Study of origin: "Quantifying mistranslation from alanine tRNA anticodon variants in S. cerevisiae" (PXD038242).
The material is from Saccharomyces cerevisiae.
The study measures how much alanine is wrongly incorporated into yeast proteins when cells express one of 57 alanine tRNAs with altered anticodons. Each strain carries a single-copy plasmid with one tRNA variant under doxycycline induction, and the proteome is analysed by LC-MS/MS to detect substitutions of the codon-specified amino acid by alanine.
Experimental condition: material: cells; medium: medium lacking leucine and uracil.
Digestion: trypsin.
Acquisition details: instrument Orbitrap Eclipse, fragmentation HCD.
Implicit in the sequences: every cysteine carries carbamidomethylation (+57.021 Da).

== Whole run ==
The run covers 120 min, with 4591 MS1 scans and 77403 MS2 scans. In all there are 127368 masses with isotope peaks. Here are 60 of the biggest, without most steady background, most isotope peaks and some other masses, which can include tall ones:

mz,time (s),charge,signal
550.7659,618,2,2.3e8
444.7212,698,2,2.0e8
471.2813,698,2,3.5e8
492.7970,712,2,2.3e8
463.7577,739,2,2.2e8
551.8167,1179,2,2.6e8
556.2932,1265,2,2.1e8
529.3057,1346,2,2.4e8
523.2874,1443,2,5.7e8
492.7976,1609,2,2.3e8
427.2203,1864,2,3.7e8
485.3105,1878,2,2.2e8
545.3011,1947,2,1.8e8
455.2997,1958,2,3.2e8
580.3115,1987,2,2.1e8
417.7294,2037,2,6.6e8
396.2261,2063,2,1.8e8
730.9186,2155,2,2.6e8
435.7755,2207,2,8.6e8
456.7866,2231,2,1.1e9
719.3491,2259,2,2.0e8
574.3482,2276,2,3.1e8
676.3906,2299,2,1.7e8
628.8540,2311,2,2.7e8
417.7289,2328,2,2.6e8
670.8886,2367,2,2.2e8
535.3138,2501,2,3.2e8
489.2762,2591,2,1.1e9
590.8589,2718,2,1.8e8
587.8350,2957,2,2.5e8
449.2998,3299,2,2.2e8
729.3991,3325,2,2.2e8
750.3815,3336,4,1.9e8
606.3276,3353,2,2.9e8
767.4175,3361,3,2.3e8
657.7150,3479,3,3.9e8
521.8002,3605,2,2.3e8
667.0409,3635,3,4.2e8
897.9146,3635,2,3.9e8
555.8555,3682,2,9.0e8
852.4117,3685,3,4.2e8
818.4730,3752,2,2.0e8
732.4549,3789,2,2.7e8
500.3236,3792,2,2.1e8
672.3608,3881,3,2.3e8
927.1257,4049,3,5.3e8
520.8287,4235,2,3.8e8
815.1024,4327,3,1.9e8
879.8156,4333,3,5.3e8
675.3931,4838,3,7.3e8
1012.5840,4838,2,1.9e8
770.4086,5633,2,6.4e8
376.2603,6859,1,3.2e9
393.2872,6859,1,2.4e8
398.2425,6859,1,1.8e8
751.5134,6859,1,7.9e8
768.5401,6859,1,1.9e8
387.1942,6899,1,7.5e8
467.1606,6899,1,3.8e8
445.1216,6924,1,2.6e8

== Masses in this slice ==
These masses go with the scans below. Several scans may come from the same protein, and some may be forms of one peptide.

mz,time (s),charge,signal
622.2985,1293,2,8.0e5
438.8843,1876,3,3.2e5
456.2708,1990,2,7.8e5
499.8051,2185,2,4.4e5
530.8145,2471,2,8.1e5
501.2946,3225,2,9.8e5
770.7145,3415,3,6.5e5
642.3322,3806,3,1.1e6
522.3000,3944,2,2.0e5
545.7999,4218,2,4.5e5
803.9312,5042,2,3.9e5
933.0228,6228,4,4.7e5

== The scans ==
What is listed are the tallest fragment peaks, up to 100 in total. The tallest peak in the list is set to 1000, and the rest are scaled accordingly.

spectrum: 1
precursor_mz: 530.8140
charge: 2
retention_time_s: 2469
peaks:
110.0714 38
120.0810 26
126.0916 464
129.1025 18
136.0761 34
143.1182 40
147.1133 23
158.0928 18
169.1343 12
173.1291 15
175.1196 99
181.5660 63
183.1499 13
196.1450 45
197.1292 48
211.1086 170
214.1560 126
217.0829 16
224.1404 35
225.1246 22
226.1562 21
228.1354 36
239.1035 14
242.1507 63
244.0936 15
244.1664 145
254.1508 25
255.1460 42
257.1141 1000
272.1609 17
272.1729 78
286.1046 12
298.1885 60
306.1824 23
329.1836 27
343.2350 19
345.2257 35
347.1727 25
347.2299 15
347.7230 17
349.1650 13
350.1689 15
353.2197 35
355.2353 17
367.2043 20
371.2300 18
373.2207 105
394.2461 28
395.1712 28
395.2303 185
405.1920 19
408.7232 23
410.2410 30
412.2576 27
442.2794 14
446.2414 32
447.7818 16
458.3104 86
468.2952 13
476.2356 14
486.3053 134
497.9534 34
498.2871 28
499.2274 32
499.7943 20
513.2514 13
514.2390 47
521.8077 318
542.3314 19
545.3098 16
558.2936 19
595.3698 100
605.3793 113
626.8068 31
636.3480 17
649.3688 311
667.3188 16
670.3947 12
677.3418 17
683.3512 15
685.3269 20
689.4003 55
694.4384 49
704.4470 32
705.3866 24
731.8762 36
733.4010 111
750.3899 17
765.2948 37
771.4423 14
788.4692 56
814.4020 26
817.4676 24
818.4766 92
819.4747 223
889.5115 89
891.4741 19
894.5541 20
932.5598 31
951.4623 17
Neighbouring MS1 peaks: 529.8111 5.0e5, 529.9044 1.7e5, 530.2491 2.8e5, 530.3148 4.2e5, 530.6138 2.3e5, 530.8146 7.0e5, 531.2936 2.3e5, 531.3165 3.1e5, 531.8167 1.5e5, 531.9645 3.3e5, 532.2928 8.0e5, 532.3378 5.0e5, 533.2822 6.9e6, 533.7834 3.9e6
Labelled peaks: 126.0916 -> Imm-K(ac)-NH3, 136.0761 -> Imm-Y, 143.1182 -> Imm-K(ac), 158.0928 -> y1-NH3, 175.1196 -> y1, 214.1560 -> a2, 224.1404 -> b2-H2O, 225.1246 -> b2-NH3, 242.1507 -> b2, 255.1460 -> y2-NH3, 272.1729 -> y2, 373.2207 -> y3, 394.2461 -> b3-H2O, 395.2303 -> b6^2+, 410.2410 -> y6^2+, 412.2576 -> b3, 468.2952 -> y4-H2O, 486.3053 -> y4, 521.8077 -> precursor-H2O^2+, 558.2936 -> b4-NH3, 649.3688 -> y5, 670.3947 -> b5-H2O, 771.4423 -> b6-H2O, 819.4747 -> y6, 932.5598 -> y7
Peptide: QLK[+42.0106]YLTPR
P(correct): 0.55
Also possible: QIK[+42.0106]YITPR [0.45]
The sequence fits with Ile and with Leu.
Source protein: Chitin synthase 1 (CHS1, P08004) (or a close relative)

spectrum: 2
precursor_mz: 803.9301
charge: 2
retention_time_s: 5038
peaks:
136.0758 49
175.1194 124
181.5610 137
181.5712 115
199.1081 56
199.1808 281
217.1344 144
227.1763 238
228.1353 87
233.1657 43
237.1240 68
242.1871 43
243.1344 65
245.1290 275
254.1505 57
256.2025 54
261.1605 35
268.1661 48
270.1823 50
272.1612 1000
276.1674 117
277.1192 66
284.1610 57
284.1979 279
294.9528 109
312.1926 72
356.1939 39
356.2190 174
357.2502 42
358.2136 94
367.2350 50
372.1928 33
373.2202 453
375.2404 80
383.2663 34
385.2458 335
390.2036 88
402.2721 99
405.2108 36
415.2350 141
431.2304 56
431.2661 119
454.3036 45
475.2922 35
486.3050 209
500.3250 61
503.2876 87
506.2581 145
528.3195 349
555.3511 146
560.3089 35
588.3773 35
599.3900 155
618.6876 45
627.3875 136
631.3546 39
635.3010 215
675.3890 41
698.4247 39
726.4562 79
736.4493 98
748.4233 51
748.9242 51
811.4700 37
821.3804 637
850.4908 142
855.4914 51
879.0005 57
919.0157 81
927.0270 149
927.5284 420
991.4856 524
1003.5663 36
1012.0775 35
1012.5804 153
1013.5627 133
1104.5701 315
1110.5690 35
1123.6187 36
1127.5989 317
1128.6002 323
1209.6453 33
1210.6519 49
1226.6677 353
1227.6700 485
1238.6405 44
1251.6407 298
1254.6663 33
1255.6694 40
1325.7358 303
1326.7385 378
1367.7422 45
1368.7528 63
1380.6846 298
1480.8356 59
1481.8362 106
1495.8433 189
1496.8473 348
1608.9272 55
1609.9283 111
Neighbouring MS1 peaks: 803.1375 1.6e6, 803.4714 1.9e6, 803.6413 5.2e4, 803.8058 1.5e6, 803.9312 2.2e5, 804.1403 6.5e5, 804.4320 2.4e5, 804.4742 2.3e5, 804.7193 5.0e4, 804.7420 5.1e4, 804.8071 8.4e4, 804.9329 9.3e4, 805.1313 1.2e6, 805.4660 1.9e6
Labelled peaks: 175.1194 -> y1, 199.1808 -> a2, 227.1763 -> b2, 276.1674 -> y2, 356.2190 -> b3, 372.1928 -> int. LEF-H2O, 390.2036 -> int. LEF, 405.2108 -> y3, 431.2661 -> int. FLK[+42.0106], 475.2922 -> a4, 503.2876 -> b4, 506.2581 -> y4, 560.3089 -> int. EFLK[+42.0106], 635.3010 -> y5, 821.3804 -> y6, 991.4856 -> y7, 1104.5701 -> y8, 1251.6407 -> y9, 1380.6846 -> y10
Peptide: LLEFLK[+42.0106]WETETR
P(correct): 0.99
Source protein: CCR4-associated factor 16 (CAF16, P43569)

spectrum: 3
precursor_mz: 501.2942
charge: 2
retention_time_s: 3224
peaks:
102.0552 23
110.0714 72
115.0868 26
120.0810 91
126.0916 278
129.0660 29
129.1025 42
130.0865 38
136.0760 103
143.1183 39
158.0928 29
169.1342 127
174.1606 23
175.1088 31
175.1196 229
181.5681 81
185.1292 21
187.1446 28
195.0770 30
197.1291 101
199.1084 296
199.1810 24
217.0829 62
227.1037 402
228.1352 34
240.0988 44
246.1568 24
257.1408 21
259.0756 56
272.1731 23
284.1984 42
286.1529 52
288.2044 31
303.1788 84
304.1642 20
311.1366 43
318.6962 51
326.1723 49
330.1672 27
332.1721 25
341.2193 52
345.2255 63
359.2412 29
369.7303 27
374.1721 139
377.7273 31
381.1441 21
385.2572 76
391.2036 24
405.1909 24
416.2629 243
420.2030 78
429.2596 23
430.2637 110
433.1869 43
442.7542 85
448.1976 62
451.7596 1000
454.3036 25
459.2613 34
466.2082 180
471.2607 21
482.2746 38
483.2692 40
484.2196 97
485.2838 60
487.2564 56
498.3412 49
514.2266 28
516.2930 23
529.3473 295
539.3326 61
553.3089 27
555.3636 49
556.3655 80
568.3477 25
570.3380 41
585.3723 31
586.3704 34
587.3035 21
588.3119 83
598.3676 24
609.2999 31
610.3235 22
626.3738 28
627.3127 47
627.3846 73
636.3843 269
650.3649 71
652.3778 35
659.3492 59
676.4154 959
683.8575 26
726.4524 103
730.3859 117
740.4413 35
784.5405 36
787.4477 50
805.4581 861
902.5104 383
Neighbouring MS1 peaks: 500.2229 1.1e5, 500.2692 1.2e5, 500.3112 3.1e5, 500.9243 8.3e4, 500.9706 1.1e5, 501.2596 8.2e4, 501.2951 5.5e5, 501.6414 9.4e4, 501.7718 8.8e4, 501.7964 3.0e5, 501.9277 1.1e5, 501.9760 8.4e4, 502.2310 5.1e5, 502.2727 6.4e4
Labelled peaks: 102.0552 -> Imm-E, 120.0810 -> Imm-F, 158.0928 -> y1-NH3, 169.1342 -> a2, 175.1196 -> y1, 197.1291 -> b2, 199.1084 -> int. PE-CO, 227.1037 -> int. PE, 286.1529 -> y2-NH3, 303.1788 -> y2, 326.1723 -> b3, 374.1721 -> int. PEF, 416.2629 -> y3, 442.7542 -> y7-H2O^2+, 451.7596 -> y7^2+, 487.2564 -> int. PEFI, 529.3473 -> y4, 676.4154 -> y5, 787.4477 -> y6-H2O, 805.4581 -> y6, 902.5104 -> y7
Peptide: VPEFILQR
P(correct): 0.99
Source protein: Chitin synthase 1 (CHS1, P08004)

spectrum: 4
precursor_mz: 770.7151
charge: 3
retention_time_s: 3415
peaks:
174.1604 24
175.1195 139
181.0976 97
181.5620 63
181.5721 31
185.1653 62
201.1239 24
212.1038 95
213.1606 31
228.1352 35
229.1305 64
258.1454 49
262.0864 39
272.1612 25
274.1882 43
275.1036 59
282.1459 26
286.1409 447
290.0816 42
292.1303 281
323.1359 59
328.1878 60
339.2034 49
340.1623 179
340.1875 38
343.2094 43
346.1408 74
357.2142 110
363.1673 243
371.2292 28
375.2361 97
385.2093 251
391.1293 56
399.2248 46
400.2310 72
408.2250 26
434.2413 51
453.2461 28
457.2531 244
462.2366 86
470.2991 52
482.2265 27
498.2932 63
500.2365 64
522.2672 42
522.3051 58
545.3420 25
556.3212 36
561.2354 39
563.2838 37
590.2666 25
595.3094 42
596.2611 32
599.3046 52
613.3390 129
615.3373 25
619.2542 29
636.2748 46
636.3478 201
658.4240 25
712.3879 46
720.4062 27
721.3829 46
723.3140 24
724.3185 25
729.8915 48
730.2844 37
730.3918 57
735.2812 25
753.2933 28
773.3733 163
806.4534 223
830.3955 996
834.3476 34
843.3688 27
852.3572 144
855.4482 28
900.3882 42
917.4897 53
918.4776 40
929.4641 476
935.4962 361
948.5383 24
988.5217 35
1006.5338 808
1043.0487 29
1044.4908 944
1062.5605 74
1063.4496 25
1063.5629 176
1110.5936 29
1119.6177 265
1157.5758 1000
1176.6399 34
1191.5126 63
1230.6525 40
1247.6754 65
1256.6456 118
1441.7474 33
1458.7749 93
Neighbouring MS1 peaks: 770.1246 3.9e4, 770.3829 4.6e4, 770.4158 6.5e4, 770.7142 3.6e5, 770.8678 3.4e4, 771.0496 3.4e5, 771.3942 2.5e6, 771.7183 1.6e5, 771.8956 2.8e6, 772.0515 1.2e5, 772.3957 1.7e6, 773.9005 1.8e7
Labelled peaks: 175.1195 -> y1, 272.1612 -> int. AVT, 274.1882 -> y2, 275.1036 -> b2-NH3, 292.1303 -> b2, 340.1623 -> int. PNQ, 346.1408 -> b3-NH3, 363.1673 -> b3, 375.2361 -> y3, 391.1293 -> int. TCE, 434.2413 -> a4, 453.2461 -> int. PNQL, 462.2366 -> b4, 522.3051 -> y4, 563.2838 -> b5, 615.3373 -> y10-H2O^2+, 636.3478 -> y5, 721.3829 -> y12-NH3^2+, 723.3140 -> b6, 729.8915 -> y12^2+, 730.3918 -> y12^2+ isotope, 806.4534 -> y6, 834.3476 -> b7-H2O, 852.3572 -> b7, 917.4897 -> y7-H2O, 918.4776 -> y7-NH3, 935.4962 -> y7, 988.5217 -> y8-H2O, 1006.5338 -> y8, 1063.4496 -> b9, 1119.6177 -> y9, 1191.5126 -> b10, 1230.6525 -> y10-NH3, 1247.6754 -> y10, 1441.7474 -> y12-NH3, 1458.7749 -> y12
Peptide: YQAVTCEPNQLAEK[+42.0106]NFTVR
P(correct): 0.99
Source protein: Chitin synthase 1 (CHS1, P08004)
Likely co-fragmented peptide: GDLVLDVGCGVGGPAR, charge 2, m/z 771.39; its peaks: 286.1409 -> b3, 343.2094 -> y3, 385.2093 -> b4, 400.2310 -> y4, 457.2531 -> y5, 498.2932 -> b5, 556.3212 -> y6, 613.3390 -> y7, 712.3879 -> b7, 773.3733 -> y8, 830.3955 -> y9, 929.4641 -> y10, 1044.4908 -> y11, 1157.5758 -> y12, 1256.6456 -> y13

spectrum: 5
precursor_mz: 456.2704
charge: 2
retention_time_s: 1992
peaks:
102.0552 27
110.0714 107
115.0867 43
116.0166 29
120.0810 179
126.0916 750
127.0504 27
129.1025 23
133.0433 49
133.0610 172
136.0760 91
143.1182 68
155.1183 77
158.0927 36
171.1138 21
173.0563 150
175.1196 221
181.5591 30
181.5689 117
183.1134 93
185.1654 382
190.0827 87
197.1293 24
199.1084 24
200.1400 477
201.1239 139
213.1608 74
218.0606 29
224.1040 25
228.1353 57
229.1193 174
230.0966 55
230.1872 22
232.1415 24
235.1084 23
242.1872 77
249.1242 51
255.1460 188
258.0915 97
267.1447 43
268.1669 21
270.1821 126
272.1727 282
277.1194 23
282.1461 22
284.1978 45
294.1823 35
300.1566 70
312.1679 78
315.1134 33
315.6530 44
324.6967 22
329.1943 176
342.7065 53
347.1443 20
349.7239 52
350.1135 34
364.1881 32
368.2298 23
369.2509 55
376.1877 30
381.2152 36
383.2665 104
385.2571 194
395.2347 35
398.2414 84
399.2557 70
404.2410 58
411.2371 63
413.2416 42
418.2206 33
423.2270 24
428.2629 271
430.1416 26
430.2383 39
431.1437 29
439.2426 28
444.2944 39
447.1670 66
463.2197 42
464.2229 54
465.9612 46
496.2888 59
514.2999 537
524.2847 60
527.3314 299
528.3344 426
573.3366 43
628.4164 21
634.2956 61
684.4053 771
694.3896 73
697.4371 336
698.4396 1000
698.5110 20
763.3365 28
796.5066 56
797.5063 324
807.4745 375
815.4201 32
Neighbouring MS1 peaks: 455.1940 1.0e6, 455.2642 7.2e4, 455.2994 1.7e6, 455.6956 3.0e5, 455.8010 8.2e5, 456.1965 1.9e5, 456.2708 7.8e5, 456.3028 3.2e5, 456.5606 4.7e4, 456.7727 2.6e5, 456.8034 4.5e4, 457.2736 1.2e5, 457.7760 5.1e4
Labelled peaks: 102.0552 -> Imm-E, 126.0916 -> Imm-K(ac)-NH3, 143.1182 -> Imm-K(ac), 158.0927 -> y1-NH3, 175.1196 -> y1, 200.1400 -> a2, 228.1353 -> b2, 255.1460 -> y2-NH3, 272.1727 -> y2, 342.7065 -> y5^2+, 368.2298 -> y3-NH3, 381.2152 -> b3-NH3, 385.2571 -> y3, 398.2414 -> b3, 413.2416 -> int. LK[+42.0106]E, 496.2888 -> y4-H2O, 514.2999 -> y4, 684.4053 -> y5
Peptide: NLK[+42.0106]EIPR
P(correct): 0.99
Source protein: Small ribosomal subunit protein uS5m (MRPS5, P33759)

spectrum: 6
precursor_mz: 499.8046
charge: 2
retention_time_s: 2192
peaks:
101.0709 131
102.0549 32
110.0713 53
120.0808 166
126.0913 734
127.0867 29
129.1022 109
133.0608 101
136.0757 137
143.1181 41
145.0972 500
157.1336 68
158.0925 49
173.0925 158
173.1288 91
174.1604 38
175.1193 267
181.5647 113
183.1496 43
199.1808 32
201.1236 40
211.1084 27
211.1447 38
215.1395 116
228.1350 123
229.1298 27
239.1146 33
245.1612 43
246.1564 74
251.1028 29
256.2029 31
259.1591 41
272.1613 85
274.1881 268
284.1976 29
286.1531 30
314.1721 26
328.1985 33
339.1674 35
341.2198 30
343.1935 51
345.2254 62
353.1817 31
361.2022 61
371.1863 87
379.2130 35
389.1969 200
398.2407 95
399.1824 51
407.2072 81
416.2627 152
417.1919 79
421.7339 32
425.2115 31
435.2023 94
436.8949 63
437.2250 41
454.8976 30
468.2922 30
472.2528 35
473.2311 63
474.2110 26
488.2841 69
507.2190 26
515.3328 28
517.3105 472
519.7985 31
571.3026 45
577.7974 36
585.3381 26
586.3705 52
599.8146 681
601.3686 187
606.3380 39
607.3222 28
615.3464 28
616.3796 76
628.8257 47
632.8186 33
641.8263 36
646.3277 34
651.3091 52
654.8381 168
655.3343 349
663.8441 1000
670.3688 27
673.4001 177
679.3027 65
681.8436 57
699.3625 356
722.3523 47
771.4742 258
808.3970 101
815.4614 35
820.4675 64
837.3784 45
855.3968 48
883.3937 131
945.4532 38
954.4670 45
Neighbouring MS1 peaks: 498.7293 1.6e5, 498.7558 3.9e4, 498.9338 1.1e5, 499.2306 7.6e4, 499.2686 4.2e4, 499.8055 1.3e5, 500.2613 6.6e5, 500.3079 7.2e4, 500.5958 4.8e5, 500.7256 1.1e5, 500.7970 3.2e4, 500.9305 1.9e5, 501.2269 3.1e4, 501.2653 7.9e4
Labelled peaks: 126.0913 -> Imm-K(ac)-NH3, 143.1181 -> Imm-K(ac), 158.0925 -> y1-NH3, 175.1193 -> y1, 211.1084 -> b2-NH3, 228.1350 -> b2, 274.1881 -> y2, 398.2407 -> b3, 488.2841 -> y4, 601.3686 -> y5, 771.4742 -> y6
Peptide: GK[+42.0106]K[+42.0106]LVDVR
P(correct): 0.40
Also possible: anything else [0.60]
Source protein: Small ribosomal subunit protein uS5m (MRPS5, P33759), if the peptide is right

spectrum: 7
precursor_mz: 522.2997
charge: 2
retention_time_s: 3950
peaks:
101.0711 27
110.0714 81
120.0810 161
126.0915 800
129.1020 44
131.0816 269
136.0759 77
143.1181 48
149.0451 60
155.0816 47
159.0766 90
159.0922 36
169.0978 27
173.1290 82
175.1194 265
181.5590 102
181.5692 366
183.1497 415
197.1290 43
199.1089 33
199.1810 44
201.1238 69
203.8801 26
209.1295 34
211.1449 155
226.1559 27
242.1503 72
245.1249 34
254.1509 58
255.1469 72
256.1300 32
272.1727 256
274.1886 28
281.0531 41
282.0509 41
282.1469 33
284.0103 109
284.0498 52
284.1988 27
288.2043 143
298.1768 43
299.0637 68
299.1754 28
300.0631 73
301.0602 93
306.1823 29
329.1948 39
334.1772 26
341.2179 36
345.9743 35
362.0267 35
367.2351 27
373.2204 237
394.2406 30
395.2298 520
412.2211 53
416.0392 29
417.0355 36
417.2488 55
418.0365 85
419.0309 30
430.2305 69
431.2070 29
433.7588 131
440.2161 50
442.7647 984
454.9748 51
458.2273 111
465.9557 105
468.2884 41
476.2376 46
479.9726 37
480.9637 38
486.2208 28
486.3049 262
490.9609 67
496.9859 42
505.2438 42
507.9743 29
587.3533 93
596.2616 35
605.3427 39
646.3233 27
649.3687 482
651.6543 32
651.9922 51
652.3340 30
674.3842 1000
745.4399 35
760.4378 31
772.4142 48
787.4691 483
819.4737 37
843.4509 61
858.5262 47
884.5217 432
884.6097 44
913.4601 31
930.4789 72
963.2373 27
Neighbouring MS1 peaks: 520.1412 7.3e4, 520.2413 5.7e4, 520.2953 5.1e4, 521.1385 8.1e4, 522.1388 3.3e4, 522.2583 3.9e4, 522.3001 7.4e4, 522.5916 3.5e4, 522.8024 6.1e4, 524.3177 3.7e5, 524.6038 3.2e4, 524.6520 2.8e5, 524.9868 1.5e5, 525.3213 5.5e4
Labelled peaks: 101.0711 -> Imm-Q, 126.0915 -> Imm-K(ac)-NH3, 136.0759 -> Imm-Y, 143.1181 -> Imm-K(ac), 175.1194 -> y1, 197.1290 -> a2, 255.1469 -> y2-NH3, 272.1727 -> y2, 367.2351 -> a3, 373.2204 -> y3, 395.2298 -> b3, 486.3049 -> y4, 649.3687 -> y5, 819.4737 -> y6
Peptide: [-17.0265]-QLK[+42.0106]YLTPR
P(correct): 0.55
Also possible: [-17.0265]-QIK[+42.0106]YITPR [0.45]
The sequence fits with Ile and with Leu.
Source protein: Chitin synthase 1 (CHS1, P08004) (or a close relative)

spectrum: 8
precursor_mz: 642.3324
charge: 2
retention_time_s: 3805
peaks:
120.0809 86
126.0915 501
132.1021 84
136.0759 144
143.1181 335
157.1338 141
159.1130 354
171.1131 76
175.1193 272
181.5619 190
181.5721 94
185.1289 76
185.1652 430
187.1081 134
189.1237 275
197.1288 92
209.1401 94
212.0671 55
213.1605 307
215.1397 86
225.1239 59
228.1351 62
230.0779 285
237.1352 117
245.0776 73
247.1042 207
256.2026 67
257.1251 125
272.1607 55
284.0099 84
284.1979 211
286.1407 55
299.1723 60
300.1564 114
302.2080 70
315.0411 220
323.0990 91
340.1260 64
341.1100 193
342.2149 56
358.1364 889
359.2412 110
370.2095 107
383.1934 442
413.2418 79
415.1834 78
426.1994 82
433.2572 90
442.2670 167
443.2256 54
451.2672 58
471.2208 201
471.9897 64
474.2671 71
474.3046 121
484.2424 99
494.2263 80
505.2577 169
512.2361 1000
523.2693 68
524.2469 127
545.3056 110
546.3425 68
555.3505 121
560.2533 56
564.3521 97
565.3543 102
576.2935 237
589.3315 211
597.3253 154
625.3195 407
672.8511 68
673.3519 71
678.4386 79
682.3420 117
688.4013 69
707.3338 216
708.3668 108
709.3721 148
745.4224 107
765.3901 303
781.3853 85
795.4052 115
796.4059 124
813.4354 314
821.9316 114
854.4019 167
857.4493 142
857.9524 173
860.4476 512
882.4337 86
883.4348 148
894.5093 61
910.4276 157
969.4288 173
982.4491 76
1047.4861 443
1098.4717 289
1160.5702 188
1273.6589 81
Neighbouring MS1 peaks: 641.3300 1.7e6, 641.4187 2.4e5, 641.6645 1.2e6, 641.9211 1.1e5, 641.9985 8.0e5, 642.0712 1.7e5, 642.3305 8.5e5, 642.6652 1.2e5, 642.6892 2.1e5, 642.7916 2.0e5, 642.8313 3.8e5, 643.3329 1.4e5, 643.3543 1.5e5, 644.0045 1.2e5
Labelled peaks: 126.0915 -> Imm-K(ac)-NH3, 132.1021 -> y1, 143.1181 -> Imm-K(ac), 171.1131 -> y2-H2O, 189.1237 -> y2, 212.0671 -> b2-H2O, 230.0779 -> b2, 302.2080 -> y3, 340.1260 -> b3-H2O, 341.1100 -> b3-NH3, 358.1364 -> b3, 413.2418 -> y4-H2O, 443.2256 -> a4, 471.2208 -> b4, 796.4059 -> y7-NH3, 813.4354 -> y7, 982.4491 -> b8
Peptide: DNQIPDK[+42.0106]EIGI
P(correct): 0.80
Also possible: anything else [0.20]
Source protein: CCR4-associated factor 16 (CAF16, P43569), if the peptide is right
Likely co-fragmented peptide: VLAIGQALIHENYTVER, charge 3, m/z 642.69; its peaks: 175.1193 -> y1, 213.1605 -> b2, 284.1979 -> b3, 781.3853 -> y6, 910.4276 -> y7, 1047.4861 -> y8, 1160.5702 -> y9, 1273.6589 -> y10

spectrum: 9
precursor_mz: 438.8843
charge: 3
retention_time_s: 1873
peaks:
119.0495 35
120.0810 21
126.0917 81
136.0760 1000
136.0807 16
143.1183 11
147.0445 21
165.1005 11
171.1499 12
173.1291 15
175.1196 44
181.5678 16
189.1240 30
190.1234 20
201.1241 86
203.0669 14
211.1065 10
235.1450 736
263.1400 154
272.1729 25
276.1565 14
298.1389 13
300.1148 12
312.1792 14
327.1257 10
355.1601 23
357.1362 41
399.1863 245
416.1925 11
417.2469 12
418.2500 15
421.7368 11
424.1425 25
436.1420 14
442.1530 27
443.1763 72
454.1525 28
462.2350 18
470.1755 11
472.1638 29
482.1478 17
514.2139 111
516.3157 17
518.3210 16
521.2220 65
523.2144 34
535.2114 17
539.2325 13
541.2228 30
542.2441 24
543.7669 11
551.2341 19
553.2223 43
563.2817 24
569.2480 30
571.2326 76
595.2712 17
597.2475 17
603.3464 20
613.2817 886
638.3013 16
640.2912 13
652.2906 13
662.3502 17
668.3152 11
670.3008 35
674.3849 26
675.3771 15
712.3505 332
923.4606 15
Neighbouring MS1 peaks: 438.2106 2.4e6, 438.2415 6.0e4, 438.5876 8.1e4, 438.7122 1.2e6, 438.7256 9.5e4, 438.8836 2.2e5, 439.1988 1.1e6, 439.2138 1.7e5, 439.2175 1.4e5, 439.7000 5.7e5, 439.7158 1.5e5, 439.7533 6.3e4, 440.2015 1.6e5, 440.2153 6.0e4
Labelled peaks: 120.0810 -> Imm-F, 136.0760 -> Imm-Y, 175.1196 -> y1, 201.1241 -> a2, 211.1065 -> b2-H2O, 312.1792 -> y2, 462.2350 -> y8^2+, 543.7669 -> y9^2+, 563.2817 -> y4, 662.3502 -> y5, 923.4606 -> y8
Peptide: DIYGGFVNHHR
P(correct): 0.99
Source protein: Chitin synthase 1 (CHS1, P08004)

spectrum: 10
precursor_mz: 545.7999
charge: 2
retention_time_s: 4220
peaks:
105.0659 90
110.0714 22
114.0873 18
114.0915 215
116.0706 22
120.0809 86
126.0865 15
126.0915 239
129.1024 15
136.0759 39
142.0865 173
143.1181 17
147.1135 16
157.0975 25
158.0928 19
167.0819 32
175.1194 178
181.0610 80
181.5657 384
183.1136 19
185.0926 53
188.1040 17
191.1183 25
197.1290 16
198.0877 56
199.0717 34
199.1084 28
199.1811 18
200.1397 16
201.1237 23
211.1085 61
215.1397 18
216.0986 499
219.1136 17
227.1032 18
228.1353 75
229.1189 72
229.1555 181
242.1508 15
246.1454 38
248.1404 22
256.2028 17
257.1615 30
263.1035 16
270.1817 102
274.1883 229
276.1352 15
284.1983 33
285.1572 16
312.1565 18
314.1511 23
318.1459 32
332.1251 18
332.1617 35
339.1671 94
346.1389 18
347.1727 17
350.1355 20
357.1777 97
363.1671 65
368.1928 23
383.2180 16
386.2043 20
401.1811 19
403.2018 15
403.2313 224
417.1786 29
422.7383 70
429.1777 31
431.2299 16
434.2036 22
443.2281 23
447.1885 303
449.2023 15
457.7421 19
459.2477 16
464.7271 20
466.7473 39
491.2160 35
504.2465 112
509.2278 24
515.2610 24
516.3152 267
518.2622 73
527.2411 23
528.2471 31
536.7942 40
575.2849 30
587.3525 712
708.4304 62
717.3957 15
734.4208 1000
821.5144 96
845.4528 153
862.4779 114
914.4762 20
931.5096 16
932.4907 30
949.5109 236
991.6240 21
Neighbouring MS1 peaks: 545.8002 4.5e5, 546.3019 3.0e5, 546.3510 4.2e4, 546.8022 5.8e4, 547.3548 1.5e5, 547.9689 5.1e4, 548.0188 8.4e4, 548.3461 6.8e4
Labelled peaks: 114.0915 -> a1, 120.0809 -> Imm-F, 142.0865 -> b1, 158.0928 -> y1-NH3, 175.1194 -> y1, 188.1040 -> int. SQ-CO, 191.1183 -> int. FA-CO, 198.0877 -> int. SQ-H2O, 201.1237 -> a2, 211.1085 -> b2-H2O, 216.0986 -> int. SQ, 219.1136 -> int. FA, 229.1189 -> b2, 248.1404 -> int. QF-CO, 257.1615 -> y2-NH3, 274.1883 -> y2, 276.1352 -> int. QF, 339.1671 -> b3-H2O, 347.1727 -> int. QFA, 357.1777 -> b3, 363.1671 -> int. SQF, 386.2043 -> y3-NH3, 403.2313 -> y3, 422.7383 -> y7-H2O^2+, 434.2036 -> int. SQFA, 466.7473 -> y8-NH3^2+, 504.2465 -> b4, 516.3152 -> y4, 536.7942 -> precursor-H2O^2+, 575.2849 -> b5, 587.3525 -> y5, 717.3957 -> y6-NH3, 734.4208 -> y6, 845.4528 -> y7-NH3, 862.4779 -> y7, 931.5096 -> y8-H2O, 932.4907 -> y8-NH3, 949.5109 -> y8
Peptide: [+42.0106]-VSQFAIEVR
P(correct): 0.99
Source protein: CCR4-associated factor 16 (CAF16, P43569)

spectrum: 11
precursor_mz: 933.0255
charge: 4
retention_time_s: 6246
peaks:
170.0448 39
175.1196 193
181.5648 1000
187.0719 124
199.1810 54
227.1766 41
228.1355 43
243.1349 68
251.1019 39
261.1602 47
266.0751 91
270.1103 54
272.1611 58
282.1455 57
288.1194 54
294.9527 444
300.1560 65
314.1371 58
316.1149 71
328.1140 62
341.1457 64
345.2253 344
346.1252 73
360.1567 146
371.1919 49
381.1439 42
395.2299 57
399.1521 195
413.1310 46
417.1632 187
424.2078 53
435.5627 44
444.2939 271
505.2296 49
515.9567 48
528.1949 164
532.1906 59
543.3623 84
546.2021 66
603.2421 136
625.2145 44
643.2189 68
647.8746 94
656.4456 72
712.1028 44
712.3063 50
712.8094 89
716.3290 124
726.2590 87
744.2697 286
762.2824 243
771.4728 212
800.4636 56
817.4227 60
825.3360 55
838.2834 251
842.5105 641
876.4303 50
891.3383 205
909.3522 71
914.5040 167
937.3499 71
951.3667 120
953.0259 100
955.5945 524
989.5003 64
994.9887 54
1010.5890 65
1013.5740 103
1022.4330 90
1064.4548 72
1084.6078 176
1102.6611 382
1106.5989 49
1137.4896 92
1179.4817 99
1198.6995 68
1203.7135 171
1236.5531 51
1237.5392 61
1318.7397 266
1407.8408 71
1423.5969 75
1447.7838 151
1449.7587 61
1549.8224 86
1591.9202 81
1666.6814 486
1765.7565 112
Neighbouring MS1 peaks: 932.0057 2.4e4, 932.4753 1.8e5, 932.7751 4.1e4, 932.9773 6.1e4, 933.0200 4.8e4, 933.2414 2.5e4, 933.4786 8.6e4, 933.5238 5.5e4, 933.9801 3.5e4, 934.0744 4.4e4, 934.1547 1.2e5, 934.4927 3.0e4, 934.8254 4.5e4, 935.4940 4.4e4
Labelled peaks: -
Peptide: unknown

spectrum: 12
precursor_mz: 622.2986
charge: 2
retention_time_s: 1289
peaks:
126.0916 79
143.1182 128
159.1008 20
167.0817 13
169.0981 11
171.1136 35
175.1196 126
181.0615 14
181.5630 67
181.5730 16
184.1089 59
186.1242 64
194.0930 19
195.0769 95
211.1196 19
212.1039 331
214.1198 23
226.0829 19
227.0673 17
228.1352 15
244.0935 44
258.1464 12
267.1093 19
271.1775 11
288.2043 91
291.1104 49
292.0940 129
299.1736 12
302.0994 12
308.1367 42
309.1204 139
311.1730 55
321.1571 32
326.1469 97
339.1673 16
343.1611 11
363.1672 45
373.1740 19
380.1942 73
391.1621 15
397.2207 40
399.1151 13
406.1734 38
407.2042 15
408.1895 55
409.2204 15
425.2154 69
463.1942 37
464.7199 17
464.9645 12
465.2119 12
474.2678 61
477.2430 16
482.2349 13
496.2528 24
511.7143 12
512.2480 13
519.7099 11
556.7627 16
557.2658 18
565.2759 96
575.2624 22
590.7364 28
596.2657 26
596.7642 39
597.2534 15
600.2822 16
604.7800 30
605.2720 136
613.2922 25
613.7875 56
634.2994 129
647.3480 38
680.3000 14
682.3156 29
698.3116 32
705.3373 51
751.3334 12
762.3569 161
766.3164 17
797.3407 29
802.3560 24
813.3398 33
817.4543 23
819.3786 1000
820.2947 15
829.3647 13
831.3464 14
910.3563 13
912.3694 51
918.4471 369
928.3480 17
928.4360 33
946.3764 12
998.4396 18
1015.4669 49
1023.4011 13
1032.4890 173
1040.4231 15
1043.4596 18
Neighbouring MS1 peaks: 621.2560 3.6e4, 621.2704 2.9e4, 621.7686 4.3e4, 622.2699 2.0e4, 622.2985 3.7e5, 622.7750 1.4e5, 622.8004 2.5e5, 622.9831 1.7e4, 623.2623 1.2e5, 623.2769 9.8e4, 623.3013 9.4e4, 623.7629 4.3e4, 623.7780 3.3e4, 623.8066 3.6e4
Labelled peaks: 175.1196 -> y1, 184.1089 -> a2, 186.1242 -> int. NV-CO, 194.0930 -> b2-H2O, 195.0769 -> b2-NH3, 212.1039 -> b2, 214.1198 -> int. NV, 271.1775 -> y2-NH3, 288.2043 -> y2, 308.1367 -> b3-H2O, 309.1204 -> b3-NH3, 311.1730 -> int. PNV, 326.1469 -> b3, 397.2207 -> a4, 407.2042 -> b4-H2O, 408.1895 -> b4-NH3, 425.2154 -> b4, 465.2119 -> b5-NH3, 474.2678 -> y4, 482.2349 -> b5, 496.2528 -> int. PNVGGA, 556.7627 -> y11-NH3^2+, 557.2658 -> y11-NH3^2+ isotope, 565.2759 -> y11^2+, 613.2922 -> precursor-H2O^2+, 613.7875 -> precursor-NH3^2+, 634.2994 -> y5, 705.3373 -> y6, 762.3569 -> y7, 802.3560 -> y8-NH3, 819.3786 -> y8, 918.4471 -> y9, 1015.4669 -> y10-NH3, 1032.4890 -> y10
Peptide: NPNVGGACGEIR
P(correct): 0.99
Source protein: Chitin synthase 1 (CHS1, P08004)

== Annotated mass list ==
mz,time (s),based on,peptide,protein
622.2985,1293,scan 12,NPNVGGACGEIR,CHS1
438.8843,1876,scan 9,DIYGGFVNHHR,CHS1
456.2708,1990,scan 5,NLK[+42.0106]EIPR,MRPS5
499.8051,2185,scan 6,GK[+42.0106]K[+42.0106]LVDVR (only a guess),"MRPS5, if the peptide is right"
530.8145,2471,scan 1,QLK[+42.0106]YLTPR (I or L uncertain),CHS1 (or a close relative)
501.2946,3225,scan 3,VPEFILQR,CHS1
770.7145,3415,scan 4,YQAVTCEPNQLAEK[+42.0106]NFTVR,CHS1
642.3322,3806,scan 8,DNQIPDK[+42.0106]EIGI (uncertain),"CAF16, if the peptide is right"
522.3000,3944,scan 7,[-17.0265]-QLK[+42.0106]YLTPR (I or L uncertain),CHS1 (or a close relative)
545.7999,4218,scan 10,[+42.0106]-VSQFAIEVR,CAF16
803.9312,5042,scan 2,LLEFLK[+42.0106]WETETR,CAF16
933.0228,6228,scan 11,unlabelled,-

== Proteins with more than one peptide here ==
- Scans 1, 3, 4, 7, 9 and 12: 5 peptides of Chitin synthase 1 (CHS1, P08004). These scans cover residues 91-101, 418-444, 621-632 and 750-757 of its 1131 residues. 1 of the peptides could also come from a close relative.
- Scans 2 and 10: 2 peptides of CCR4-associated factor 16 (CAF16, P43569). These scans cover residues 2-10 and 187-198 of its 289 residues. Scan 8 may belong here too.